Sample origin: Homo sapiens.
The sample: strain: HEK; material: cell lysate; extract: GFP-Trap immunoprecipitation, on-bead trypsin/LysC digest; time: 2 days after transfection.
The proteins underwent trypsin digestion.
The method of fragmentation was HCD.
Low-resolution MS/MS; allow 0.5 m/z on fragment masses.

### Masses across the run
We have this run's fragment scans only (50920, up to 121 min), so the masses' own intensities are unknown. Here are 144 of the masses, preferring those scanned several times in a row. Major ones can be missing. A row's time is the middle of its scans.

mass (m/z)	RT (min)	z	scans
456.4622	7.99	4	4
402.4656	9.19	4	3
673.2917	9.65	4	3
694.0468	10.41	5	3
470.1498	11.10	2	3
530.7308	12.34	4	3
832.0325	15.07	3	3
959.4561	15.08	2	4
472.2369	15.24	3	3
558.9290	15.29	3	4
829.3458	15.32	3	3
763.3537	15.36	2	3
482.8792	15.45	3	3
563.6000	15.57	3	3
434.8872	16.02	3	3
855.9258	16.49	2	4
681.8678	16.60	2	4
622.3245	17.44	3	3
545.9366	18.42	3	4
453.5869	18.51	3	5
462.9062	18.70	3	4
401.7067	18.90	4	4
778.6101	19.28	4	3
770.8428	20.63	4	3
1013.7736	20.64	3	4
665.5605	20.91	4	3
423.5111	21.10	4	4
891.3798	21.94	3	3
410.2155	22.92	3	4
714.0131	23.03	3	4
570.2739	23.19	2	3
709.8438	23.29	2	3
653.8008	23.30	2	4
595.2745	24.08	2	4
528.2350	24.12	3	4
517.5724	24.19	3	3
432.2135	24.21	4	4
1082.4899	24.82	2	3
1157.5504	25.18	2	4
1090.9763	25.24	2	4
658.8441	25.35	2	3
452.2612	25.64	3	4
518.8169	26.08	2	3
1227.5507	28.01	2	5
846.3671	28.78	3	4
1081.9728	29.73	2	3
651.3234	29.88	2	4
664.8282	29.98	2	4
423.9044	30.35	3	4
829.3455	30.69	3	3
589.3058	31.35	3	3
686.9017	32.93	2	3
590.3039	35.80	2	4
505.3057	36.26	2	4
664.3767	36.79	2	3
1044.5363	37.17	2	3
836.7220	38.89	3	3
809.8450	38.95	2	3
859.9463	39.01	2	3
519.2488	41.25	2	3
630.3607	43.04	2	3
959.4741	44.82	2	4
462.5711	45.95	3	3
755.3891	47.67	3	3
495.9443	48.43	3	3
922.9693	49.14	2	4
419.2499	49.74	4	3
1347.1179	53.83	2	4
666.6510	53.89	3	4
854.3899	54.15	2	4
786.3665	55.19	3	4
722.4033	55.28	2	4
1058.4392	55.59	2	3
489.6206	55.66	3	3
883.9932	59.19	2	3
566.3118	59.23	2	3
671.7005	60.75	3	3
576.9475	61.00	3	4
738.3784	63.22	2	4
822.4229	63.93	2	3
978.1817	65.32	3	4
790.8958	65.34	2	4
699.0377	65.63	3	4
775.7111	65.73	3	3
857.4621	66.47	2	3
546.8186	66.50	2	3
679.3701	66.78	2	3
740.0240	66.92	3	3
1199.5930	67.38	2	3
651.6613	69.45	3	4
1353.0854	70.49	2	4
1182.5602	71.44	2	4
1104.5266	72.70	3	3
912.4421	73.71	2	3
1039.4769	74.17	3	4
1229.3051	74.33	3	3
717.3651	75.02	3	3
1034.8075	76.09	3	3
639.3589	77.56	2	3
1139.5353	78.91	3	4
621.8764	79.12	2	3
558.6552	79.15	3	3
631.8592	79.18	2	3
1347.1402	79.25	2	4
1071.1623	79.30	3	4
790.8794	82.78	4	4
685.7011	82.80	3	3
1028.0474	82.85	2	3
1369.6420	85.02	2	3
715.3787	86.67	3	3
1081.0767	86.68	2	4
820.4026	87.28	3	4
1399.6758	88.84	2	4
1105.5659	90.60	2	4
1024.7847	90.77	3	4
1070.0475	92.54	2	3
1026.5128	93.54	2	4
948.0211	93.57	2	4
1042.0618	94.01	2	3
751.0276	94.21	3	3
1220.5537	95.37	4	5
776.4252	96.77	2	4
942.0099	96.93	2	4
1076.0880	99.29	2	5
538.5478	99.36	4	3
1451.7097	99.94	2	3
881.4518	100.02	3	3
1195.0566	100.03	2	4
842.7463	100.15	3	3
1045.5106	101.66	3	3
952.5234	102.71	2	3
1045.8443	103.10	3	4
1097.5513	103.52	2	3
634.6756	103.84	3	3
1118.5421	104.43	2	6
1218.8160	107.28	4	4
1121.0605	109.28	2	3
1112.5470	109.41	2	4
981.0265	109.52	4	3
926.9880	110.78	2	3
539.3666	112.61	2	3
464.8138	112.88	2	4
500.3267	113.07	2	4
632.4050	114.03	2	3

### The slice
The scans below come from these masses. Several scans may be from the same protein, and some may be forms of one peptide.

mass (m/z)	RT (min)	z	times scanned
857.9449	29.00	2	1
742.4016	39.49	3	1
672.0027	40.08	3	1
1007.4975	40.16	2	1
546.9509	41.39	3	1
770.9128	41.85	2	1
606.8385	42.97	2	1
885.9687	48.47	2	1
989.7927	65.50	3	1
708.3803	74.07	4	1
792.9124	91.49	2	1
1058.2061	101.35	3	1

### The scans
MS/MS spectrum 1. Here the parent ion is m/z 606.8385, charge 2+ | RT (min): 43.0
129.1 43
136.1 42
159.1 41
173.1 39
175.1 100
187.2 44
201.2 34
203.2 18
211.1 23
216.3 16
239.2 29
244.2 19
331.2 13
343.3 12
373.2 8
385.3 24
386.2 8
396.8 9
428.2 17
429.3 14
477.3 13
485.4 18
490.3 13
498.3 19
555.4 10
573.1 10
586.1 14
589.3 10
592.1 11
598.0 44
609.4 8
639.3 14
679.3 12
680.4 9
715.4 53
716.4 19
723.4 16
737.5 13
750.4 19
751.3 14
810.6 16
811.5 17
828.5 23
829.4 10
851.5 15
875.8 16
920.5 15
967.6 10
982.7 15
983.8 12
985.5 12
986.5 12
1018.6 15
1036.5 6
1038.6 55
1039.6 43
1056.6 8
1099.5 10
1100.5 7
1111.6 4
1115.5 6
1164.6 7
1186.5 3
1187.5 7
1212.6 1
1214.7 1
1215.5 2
Sequence: (+42.01)-SVRLPQSIDR
Match confidence: 98%
Protein: Rho guanine nucleotide exchange factor 11 (ARHGEF11, O15085)
Peaks accounted for: 175.1 = y1 | 490.3 = y4 | 715.4 = y6 | 828.5 = y7 | 385.3 = b3 | 498.3 = b4 | 723.4 = b6 | 1038.6 = b9 | 967.6 = y8-17 | 211.1 = b2-18 | 201.2 = a2 | 598.0 = parent-18(2+) | 716.4 = y6 iso1 | 829.4 = y7 iso1 | 1039.6 = b9 iso1

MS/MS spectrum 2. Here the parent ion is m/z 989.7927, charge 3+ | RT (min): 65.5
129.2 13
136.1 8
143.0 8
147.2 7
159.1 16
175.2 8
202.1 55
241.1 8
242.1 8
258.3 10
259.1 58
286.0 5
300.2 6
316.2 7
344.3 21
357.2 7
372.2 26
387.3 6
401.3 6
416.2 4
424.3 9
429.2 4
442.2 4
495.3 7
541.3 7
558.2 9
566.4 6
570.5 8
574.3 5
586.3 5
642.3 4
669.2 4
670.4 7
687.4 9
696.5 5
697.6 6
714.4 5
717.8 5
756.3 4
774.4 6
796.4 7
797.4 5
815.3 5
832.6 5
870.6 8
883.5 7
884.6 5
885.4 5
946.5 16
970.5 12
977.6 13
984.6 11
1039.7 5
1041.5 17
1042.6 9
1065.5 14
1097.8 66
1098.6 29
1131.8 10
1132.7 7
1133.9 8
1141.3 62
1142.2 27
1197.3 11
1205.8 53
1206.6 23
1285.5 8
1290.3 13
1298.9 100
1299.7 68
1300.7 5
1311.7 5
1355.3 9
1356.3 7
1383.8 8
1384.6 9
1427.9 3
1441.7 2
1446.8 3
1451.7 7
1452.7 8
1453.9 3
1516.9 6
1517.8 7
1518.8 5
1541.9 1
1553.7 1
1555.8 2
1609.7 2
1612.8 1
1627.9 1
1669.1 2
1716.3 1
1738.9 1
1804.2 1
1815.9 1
Sequence: NSGIWESPELDRNLAEDASSTEAAGGYK
Match confidence: 99%
Protein: Rho guanine nucleotide exchange factor 11 (ARHGEF11, O15085)
Peaks accounted for: 147.2 = y1 | 424.3 = y4 | 495.3 = y5 | 566.4 = y6 | 796.4 = y8 | 883.5 = y9 | 442.2 = y9(2+) | 970.5 = y10 | 1041.5 = y11 | 1285.5 = y13 | 870.6 = y17(2+) | 984.6 = y19(2+) | 1097.8 = y21(2+) | 1141.3 = y22(2+) | 1205.8 = y23(2+) | 1298.9 = y24(2+) | 1355.3 = y25(2+) | 1383.8 = y26(2+) | 202.1 = b2 | 259.1 = b3 | 372.2 = b4 | 558.2 = b5 | 687.4 = b6 | 774.4 = b7 | 1384.6 = b12 | 129.2 = y1-18 | 1451.7 = y15-18 | 1452.7 = y15-17 | 241.1 = b3-18 | 242.1 = b3-17 | 541.3 = b5-17 | 756.3 = b7-18 | 344.3 = a4 or b6(2+) | 136.1 = imm Y | 159.1 = imm W | 884.6 = y9 iso1 | 1042.6 = y11 iso1 | 1453.9 = y15-17 iso1

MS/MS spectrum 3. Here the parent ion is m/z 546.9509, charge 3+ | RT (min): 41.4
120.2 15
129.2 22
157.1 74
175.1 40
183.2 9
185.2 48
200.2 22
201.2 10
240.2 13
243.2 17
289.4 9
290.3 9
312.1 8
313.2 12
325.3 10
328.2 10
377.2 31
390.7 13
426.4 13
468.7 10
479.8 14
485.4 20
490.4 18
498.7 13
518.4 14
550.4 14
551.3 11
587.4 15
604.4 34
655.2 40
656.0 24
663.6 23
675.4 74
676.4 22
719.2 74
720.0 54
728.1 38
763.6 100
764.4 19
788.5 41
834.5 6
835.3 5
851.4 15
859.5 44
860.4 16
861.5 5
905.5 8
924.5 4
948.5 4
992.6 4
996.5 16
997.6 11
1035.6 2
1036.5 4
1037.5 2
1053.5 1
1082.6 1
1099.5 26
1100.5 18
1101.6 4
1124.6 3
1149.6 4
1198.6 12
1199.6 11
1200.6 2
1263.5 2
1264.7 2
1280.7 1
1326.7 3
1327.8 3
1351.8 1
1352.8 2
Sequence: LAQQVCHAIANISDR
Match confidence: 90%
Protein: Condensin complex subunit 1 (NCAPD2, Q15021)
Peaks accounted for: 175.1 = y1 | 290.3 = y2 | 377.2 = y3 | 490.4 = y4 | 604.4 = y5 | 675.4 = y6 | 788.5 = y7 | 859.5 = y8 | 996.5 = y9 | 498.7 = y9(2+) | 1099.5 = y10 | 550.4 = y10(2+) | 1198.6 = y11 | 1326.7 = y12 | 728.1 = y13(2+) | 763.6 = y14(2+) | 185.2 = b2 | 313.2 = b3 | 390.7 = b7(2+) | 851.4 = b8 | 426.4 = b8(2+) | 1035.6 = b10 | 518.4 = b10(2+) | 1149.6 = b11 | 587.4 = y5-17 | 834.5 = b8-17 | 157.1 = a2 or y1-18 | 676.4 = y6 iso1 | 860.4 = y8 iso1 | 997.6 = y9 iso1 | 1100.5 = y10 iso1 | 1199.6 = y11 iso1 | 1327.8 = y12 iso1

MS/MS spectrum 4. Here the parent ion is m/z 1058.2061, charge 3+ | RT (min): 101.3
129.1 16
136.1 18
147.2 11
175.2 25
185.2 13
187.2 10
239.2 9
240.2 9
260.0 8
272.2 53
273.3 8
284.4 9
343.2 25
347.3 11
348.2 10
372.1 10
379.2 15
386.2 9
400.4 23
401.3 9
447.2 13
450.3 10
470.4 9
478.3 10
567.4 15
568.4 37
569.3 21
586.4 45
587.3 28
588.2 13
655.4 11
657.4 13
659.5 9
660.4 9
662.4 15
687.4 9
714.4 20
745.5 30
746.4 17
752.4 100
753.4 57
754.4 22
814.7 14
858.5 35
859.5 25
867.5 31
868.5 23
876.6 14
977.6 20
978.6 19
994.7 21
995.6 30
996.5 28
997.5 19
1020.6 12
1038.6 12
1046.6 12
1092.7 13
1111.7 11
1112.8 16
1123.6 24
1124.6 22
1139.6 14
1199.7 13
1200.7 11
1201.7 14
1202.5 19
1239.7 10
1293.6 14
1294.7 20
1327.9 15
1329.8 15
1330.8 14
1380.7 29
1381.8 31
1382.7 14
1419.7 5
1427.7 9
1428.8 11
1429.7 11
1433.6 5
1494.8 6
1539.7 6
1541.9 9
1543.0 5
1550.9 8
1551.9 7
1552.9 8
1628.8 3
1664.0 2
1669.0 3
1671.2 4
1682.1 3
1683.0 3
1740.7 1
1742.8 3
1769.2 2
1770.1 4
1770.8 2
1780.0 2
Sequence: SGAYVALTLLGSSPSSMGISGLQQDPSPAGAPR
Match confidence: 99%
Protein: Rho guanine nucleotide exchange factor 11 (ARHGEF11, O15085)
Peaks accounted for: 175.2 = y1 | 272.2 = y2 | 343.2 = y3 | 400.4 = y4 | 568.4 = y6 | 655.4 = y7 | 752.4 = y8 | 867.5 = y9 | 995.6 = y10 | 1123.6 = y11 | 1293.6 = y13 | 1380.7 = y14 | 1550.9 = y16 | 1020.6 = y21(2+) | 1092.7 = y23(2+) | 379.2 = b4 | 478.3 = b5 | 662.4 = b7 | 876.6 = b9 | 1046.6 = b11 | 1664.0 = y17-18 | 745.5 = b8-18 | 858.5 = b9-18 | 450.3 = a5 | 136.1 = imm Y | 753.4 = y8 iso1 | 859.5 = b9-18 iso1 | 1381.8 = y14 iso1 | 1551.9 = y16 iso1

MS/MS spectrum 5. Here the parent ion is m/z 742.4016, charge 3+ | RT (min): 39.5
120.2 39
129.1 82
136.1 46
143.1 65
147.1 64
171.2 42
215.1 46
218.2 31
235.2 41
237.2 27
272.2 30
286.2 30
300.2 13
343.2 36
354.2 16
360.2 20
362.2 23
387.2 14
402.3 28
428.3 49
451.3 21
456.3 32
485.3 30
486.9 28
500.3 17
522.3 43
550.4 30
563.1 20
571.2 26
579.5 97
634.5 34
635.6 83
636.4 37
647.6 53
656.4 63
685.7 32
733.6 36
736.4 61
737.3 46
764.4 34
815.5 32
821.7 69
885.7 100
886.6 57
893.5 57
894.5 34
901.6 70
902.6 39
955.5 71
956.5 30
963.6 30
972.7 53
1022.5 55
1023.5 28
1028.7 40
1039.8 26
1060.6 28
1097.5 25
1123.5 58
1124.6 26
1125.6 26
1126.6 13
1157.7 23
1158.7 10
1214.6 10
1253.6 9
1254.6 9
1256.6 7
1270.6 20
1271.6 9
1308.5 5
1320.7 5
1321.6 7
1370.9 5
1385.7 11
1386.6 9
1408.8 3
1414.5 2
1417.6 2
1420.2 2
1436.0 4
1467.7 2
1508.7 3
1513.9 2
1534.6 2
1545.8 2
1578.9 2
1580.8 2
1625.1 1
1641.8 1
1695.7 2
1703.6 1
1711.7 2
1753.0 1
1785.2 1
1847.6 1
Sequence: GLDGIKELEIGQAGSQRAPSAK
Match confidence: 99%
Protein: Condensin complex subunit 1 (NCAPD2, Q15021)
Peaks accounted for: 147.1 = y1 | 218.2 = y2 | 402.3 = y4 | 237.2 = y5(2+) | 901.6 = y9 | 451.3 = y9(2+) | 972.7 = y10 | 486.9 = y10(2+) | 1157.7 = y12 | 579.5 = y12(2+) | 1270.6 = y13 | 821.7 = y16(2+) | 885.7 = y17(2+) | 647.6 = y19(3+) | 171.2 = b2 | 286.2 = b3 | 343.2 = b4 | 456.3 = b5 | 955.5 = b9 | 1125.6 = b11 | 1253.6 = b12 | 1753.0 = b17 | 129.1 = y1-18 | 1578.9 = b16-18 | 143.1 = a2 | 736.4 = parent-18(3+) | 902.6 = y9 iso1 | 956.5 = b9 iso1 | 1126.6 = b11 iso1 | 1158.7 = y12 iso1 | 1271.6 = y13 iso1

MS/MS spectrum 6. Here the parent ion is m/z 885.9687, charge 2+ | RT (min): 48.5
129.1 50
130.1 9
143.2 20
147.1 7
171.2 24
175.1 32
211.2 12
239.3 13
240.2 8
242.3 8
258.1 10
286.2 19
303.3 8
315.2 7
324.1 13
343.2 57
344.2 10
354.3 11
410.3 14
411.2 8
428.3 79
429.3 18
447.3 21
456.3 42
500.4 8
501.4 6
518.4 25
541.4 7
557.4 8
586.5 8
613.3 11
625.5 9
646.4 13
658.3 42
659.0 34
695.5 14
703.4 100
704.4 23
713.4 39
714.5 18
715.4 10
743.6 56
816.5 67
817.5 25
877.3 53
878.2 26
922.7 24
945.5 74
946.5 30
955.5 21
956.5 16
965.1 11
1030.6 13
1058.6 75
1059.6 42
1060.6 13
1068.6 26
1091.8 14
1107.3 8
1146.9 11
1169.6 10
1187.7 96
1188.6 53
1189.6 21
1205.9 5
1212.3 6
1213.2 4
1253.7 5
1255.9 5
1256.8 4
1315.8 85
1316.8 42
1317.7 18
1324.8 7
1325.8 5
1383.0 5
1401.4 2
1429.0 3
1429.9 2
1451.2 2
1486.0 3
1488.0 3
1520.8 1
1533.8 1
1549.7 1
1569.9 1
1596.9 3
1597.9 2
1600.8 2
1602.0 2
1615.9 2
Relative to scan 5, the neutral mass is about 454.26 Da lighter. Shared peaks include that scan's b2, b3, b4, b5, b9 and b12. Shifted by that mass, divided by the ion's charge: scan 5's y9 to 447.3 (y4 here), y10 to 518.4 (y5 here), y12 to 703.4 (y7 here), y13 to 816.5 (y8 here), y17(2+) to 658.3 (y12(2+) here).
Sequence: GLDGIKELEIGQAGSQR
Match confidence: 99%
Protein: Condensin complex subunit 1 (NCAPD2, Q15021)
Peaks accounted for: 175.1 = y1 | 303.3 = y2 | 447.3 = y4 | 518.4 = y5 | 646.4 = y6 | 703.4 = y7 | 816.5 = y8 | 945.5 = y9 | 1058.6 = y10 | 1187.7 = y11 | 1315.8 = y12 | 658.3 = y12(2+) | 1429.0 = y13 | 1486.0 = y14 | 743.6 = y14(2+) | 1600.8 = y15 | 171.2 = b2 | 286.2 = b3 | 343.2 = b4 | 456.3 = b5 | 713.4 = b7 | 955.5 = b9 | 1068.6 = b10 | 1253.7 = b12 | 1324.8 = b13 | 1596.9 = b16 | 1169.6 = y11-18 | 695.5 = b7-18 | 143.2 = a2 | 258.1 = a3 | 315.2 = a4 | 428.3 = a5 | 877.3 = parent-18(2+) | 704.4 = y7 iso1 | 714.5 = b7 iso1 | 817.5 = y8 iso1 | 946.5 = y9 iso1 | 956.5 = b9 iso1 | 1059.6 = y10 iso1 | 1188.6 = y11 iso1 | 1316.8 = y12 iso1 | 1325.8 = b13 iso1 | 1429.9 = y13 iso1 | 1597.9 = b16 iso1 | 1602.0 = y15 iso1

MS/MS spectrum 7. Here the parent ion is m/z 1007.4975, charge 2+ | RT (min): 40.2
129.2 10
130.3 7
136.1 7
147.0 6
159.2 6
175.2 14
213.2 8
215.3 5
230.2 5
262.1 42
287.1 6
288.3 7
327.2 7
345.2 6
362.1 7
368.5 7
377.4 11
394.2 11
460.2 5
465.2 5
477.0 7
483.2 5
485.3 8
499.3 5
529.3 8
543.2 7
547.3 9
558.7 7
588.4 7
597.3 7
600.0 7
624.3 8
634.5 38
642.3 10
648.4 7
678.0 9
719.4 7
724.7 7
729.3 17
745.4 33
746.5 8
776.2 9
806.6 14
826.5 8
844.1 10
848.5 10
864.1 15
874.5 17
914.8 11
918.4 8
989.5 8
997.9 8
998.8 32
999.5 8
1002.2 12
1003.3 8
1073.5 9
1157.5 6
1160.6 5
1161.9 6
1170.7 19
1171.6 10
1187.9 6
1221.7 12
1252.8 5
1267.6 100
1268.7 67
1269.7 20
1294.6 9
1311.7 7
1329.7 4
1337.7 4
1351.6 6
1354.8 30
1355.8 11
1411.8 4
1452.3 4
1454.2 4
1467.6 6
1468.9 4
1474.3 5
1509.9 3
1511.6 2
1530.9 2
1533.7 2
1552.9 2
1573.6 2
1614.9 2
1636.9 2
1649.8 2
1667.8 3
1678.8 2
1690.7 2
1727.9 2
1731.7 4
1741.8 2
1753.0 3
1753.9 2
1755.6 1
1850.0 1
Sequence: WTDGSLSPPAKEPLASDSR
Match confidence: 99%
Protein: Rho guanine nucleotide exchange factor 11 (ARHGEF11, O15085)
Peaks accounted for: 175.2 = y1 | 262.1 = y2 | 377.4 = y3 | 648.4 = y6 | 745.4 = y7 | 874.5 = y8 | 1073.5 = y10 | 1170.7 = y11 | 1267.6 = y12 | 634.5 = y12(2+) | 1354.8 = y13 | 678.0 = y13(2+) | 806.6 = y16(2+) | 864.1 = y17(2+) | 914.8 = y18(2+) | 288.3 = b2 | 460.2 = b4 | 547.3 = b5 | 776.2 = b15(2+) | 1753.0 = b17 | 1337.7 = y13-17 | 529.3 = b5-18 | 642.3 = b6-18 | 729.3 = b7-18 | 826.5 = b8-18 | 719.4 = a7 | 998.8 = parent-18(2+) | 746.5 = y7 iso1 | 1171.6 = y11 iso1 | 1268.7 = y12 iso1 | 1355.8 = y13 iso1 | 1753.9 = b17 iso1

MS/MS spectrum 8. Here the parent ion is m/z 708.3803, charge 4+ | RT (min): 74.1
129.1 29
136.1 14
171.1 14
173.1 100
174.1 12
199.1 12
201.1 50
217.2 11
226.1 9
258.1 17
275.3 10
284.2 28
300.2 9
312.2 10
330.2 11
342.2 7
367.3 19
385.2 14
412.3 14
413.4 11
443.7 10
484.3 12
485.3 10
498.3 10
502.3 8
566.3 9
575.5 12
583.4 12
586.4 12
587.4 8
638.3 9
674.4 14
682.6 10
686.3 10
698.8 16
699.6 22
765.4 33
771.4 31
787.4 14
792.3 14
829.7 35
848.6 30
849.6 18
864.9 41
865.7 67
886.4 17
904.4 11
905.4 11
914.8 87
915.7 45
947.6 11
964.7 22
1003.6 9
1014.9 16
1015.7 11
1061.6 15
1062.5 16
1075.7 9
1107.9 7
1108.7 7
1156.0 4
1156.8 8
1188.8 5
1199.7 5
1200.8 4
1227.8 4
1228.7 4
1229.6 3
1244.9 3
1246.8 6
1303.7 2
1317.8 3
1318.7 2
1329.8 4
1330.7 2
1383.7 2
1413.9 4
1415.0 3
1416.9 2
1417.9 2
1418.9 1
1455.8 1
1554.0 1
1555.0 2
Sequence: SLESCPGETVVAEDPAGLKVPLLLHQK
Match confidence: 90%
Protein: Transcription termination factor 2 (TTF2, Q9UNY4)
Peaks accounted for: 275.3 = y2 | 412.3 = y3 | 638.3 = y5 | 848.6 = y7 | 947.6 = y8 | 1075.7 = y9 | 1188.8 = y10 | 1413.9 = y13 | 765.4 = y14(2+) | 829.7 = y15(2+) | 864.9 = y16(2+) | 914.8 = y17(2+) | 1014.9 = y19(2+) | 1107.9 = y21(2+) | 1156.0 = y22(2+) | 771.4 = y22(3+) | 201.1 = b2 | 330.2 = b3 | 674.4 = b7 | 904.4 = b9 | 1003.6 = b10 | 129.1 = y1-18 | 258.1 = y2-17 | 1227.8 = y11-18 | 312.2 = b3-18 | 886.4 = b9-18 | 173.1 = a2 | 502.3 = b5-18 or b10(2+) | 849.6 = y7 iso1 | 1415.0 = y13 iso1

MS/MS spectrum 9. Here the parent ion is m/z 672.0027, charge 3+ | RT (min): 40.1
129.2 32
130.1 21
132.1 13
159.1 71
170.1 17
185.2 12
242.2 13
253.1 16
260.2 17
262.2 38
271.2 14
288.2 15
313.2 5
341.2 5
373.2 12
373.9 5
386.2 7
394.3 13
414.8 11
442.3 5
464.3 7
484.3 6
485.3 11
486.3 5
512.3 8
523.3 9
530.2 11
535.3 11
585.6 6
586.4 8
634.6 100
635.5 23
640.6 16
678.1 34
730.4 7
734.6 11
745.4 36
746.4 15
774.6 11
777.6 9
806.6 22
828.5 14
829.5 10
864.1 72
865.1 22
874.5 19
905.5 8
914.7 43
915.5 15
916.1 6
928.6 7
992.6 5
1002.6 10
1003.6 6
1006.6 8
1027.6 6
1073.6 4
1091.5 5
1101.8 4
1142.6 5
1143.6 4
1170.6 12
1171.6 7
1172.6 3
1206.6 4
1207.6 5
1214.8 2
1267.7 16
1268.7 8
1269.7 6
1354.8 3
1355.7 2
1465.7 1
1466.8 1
The same neutral mass as scan 7, at another charge and at about the same time. The peaks in common include scan 7's y11, y12, y12(2+), y13, y13(2+), y16(2+), y17(2+) and y18(2+).
Sequence: WTDGSLSPPAKEPLASDSR
Match confidence: 99%
Protein: Rho guanine nucleotide exchange factor 11 (ARHGEF11, O15085)
Peaks accounted for: 262.2 = y2 | 464.3 = y4 | 535.3 = y5 | 745.4 = y7 | 373.2 = y7(2+) | 874.5 = y8 | 1002.6 = y9 | 1073.6 = y10 | 1170.6 = y11 | 1267.7 = y12 | 634.6 = y12(2+) | 1354.8 = y13 | 678.1 = y13(2+) | 734.6 = y14(2+) | 806.6 = y16(2+) | 864.1 = y17(2+) | 914.7 = y18(2+) | 288.2 = b2 | 905.5 = y18-18(2+) | 271.2 = b2-17 | 386.2 = b3-17 | 442.3 = b4-18 | 530.2 = b5-17 | 730.4 = b7-17 | 260.2 = a2 | 159.1 = imm W | 746.4 = y7 iso1 | 1003.6 = y9 iso1 | 1171.6 = y11 iso1 | 1268.7 = y12 iso1 | 1355.7 = y13 iso1

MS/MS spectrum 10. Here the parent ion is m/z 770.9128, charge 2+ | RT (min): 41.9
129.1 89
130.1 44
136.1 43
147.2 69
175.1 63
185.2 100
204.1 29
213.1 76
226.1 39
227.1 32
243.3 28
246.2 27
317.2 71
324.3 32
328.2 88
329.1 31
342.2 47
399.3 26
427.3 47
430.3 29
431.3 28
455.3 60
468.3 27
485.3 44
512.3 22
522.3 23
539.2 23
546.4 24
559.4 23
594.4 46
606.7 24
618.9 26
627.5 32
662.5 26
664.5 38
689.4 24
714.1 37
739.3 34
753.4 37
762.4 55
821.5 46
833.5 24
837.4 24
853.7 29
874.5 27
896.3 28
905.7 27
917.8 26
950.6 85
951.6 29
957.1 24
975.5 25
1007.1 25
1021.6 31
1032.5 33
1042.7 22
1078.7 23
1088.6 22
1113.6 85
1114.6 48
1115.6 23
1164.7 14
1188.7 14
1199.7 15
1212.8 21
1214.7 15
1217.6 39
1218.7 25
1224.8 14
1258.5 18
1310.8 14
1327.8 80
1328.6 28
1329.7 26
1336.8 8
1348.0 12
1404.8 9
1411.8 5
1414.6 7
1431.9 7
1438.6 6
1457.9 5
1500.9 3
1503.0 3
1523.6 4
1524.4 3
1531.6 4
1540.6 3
Sequence: IVDVYENLYAGRK via the M+1 peak
Match confidence: 98%
Protein: MAP kinase-activated protein kinase 2 (MAPKAPK2, P49137)
Peaks accounted for: 147.2 = y1 | 431.3 = y4 | 594.4 = y5 | 821.5 = y7 | 950.6 = y8 | 1113.6 = y9 | 1212.8 = y10 | 1327.8 = y11 | 664.5 = y11(2+) | 714.1 = y12(2+) | 213.1 = b2 | 328.2 = b3 | 427.3 = b4 | 833.5 = b7 | 129.1 = y1-18 | 342.2 = y3-18 | 1310.8 = y11-17 | 185.2 = a2 | 399.3 = a4 | 136.1 = imm Y | 951.6 = y8 iso1 | 1114.6 = y9 iso1 | 1328.6 = y11 iso1

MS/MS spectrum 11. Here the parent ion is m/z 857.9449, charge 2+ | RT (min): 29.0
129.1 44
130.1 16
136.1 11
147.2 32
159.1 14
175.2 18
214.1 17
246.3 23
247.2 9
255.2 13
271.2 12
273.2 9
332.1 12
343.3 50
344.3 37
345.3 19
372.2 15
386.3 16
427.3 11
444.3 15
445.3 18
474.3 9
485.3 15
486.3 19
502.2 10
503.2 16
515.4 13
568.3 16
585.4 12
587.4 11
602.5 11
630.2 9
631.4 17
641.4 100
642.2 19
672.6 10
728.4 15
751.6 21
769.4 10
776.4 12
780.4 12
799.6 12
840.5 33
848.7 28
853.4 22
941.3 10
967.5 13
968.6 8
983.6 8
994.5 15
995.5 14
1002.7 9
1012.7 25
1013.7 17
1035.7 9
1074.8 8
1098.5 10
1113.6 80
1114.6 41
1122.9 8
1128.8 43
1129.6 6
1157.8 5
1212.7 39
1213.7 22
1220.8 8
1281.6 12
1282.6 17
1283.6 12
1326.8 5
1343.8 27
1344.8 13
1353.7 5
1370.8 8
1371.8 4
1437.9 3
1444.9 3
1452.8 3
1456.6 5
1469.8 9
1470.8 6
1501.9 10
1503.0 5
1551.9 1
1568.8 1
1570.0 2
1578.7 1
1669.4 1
Sequence: VNGTMVTNSSHLEVVK
Match confidence: 99%
Protein: Rho guanine nucleotide exchange factor 11 (ARHGEF11, O15085)
Peaks accounted for: 147.2 = y1 | 246.3 = y2 | 474.3 = y4 | 587.4 = y5 | 1012.7 = y9 | 1113.6 = y10 | 1212.7 = y11 | 1343.8 = y12 | 672.6 = y12(2+) | 1444.9 = y13 | 1501.9 = y14 | 751.6 = y14(2+) | 214.1 = b2 | 271.2 = b3 | 372.2 = b4 | 503.2 = b5 | 602.5 = b6 | 1128.8 = b11 | 1370.8 = b13 | 1469.8 = b14 | 1568.8 = b15 | 129.1 = y1-18 | 1326.8 = y12-17 | 485.3 = b5-18 | 486.3 = b5-17 | 585.4 = b6-17 | 1353.7 = b13-17 | 1452.8 = b14-17 | 1551.9 = b15-17 | 1013.7 = y9 iso1 | 1114.6 = y10 iso1 | 1129.6 = b11 iso1 | 1213.7 = y11 iso1 | 1344.8 = y12 iso1 | 1371.8 = b13 iso1 | 1470.8 = b14 iso1 | 1503.0 = y14 iso1

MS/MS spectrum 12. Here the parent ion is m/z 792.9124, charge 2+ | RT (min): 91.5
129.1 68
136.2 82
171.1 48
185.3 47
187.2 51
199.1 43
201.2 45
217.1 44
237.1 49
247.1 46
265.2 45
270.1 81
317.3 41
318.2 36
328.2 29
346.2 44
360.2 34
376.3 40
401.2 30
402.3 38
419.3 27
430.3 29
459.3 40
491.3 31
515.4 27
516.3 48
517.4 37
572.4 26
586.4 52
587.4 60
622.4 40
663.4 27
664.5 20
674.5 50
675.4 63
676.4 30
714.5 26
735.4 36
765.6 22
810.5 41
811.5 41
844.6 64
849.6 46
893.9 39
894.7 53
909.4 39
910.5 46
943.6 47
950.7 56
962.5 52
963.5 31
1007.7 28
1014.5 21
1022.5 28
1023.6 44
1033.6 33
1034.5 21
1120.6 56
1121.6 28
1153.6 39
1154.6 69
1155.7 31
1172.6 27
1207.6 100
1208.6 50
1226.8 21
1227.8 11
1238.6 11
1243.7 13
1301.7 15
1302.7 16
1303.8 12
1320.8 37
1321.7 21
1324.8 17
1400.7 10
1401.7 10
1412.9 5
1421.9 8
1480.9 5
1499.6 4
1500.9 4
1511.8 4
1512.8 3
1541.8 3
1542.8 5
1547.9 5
Sequence: YTISSALNLMQICK
Match confidence: 90%
Protein: Ribonuclease P protein subunit p30 (RPP30, P78346)
Peaks accounted for: 491.3 = y4 | 622.4 = y5 | 735.4 = y6 | 849.6 = y7 | 962.5 = y8 | 1033.6 = y9 | 1120.6 = y10 | 1207.6 = y11 | 1320.8 = y12 | 1421.9 = y13 | 265.2 = b2 | 129.1 = y1-18 | 1302.7 = y12-18 | 247.1 = b2-18 | 360.2 = b3-18 | 237.1 = a2 | 1034.5 = y9 iso1 | 1121.6 = y10 iso1 | 1208.6 = y11 iso1 | 1303.8 = y12-18 iso1 | 1321.7 = y12 iso1

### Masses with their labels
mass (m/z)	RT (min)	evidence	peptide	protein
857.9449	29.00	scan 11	VNGTMVTNSSHLEVVK	ARHGEF11
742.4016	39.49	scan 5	GLDGIKELEIGQAGSQRAPSAK	NCAPD2
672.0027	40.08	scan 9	WTDGSLSPPAKEPLASDSR	ARHGEF11
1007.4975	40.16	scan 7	WTDGSLSPPAKEPLASDSR	ARHGEF11
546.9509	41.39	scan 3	LAQQVCHAIANISDR	NCAPD2
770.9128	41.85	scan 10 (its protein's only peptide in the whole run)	IVDVYENLYAGRK via the M+1 peak	MAPKAPK2 (rests on one peptide)
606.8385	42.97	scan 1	(+42.01)-SVRLPQSIDR	ARHGEF11
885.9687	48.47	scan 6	GLDGIKELEIGQAGSQR	NCAPD2
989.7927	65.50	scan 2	NSGIWESPELDRNLAEDASSTEAAGGYK	ARHGEF11
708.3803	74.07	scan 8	SLESCPGETVVAEDPAGLKVPLLLHQK	TTF2
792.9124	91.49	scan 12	YTISSALNLMQICK	RPP30
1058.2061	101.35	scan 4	SGAYVALTLLGSSPSSMGISGLQQDPSPAGAPR	ARHGEF11

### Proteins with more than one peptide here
- Scans 1, 2, 4, 7, 9 and 11: 5 peptides of Rho guanine nucleotide exchange factor 11 (ARHGEF11, O15085). These scans cover residues 2-11, 92-107, 111-143, 1294-1321 and 1474-1492 of its 1522 residues.
- Scans 3, 5 and 6: 3 peptides of Condensin complex subunit 1 (NCAPD2, Q15021). These scans cover residues 811-825 and 1296-1317 of its 1401 residues.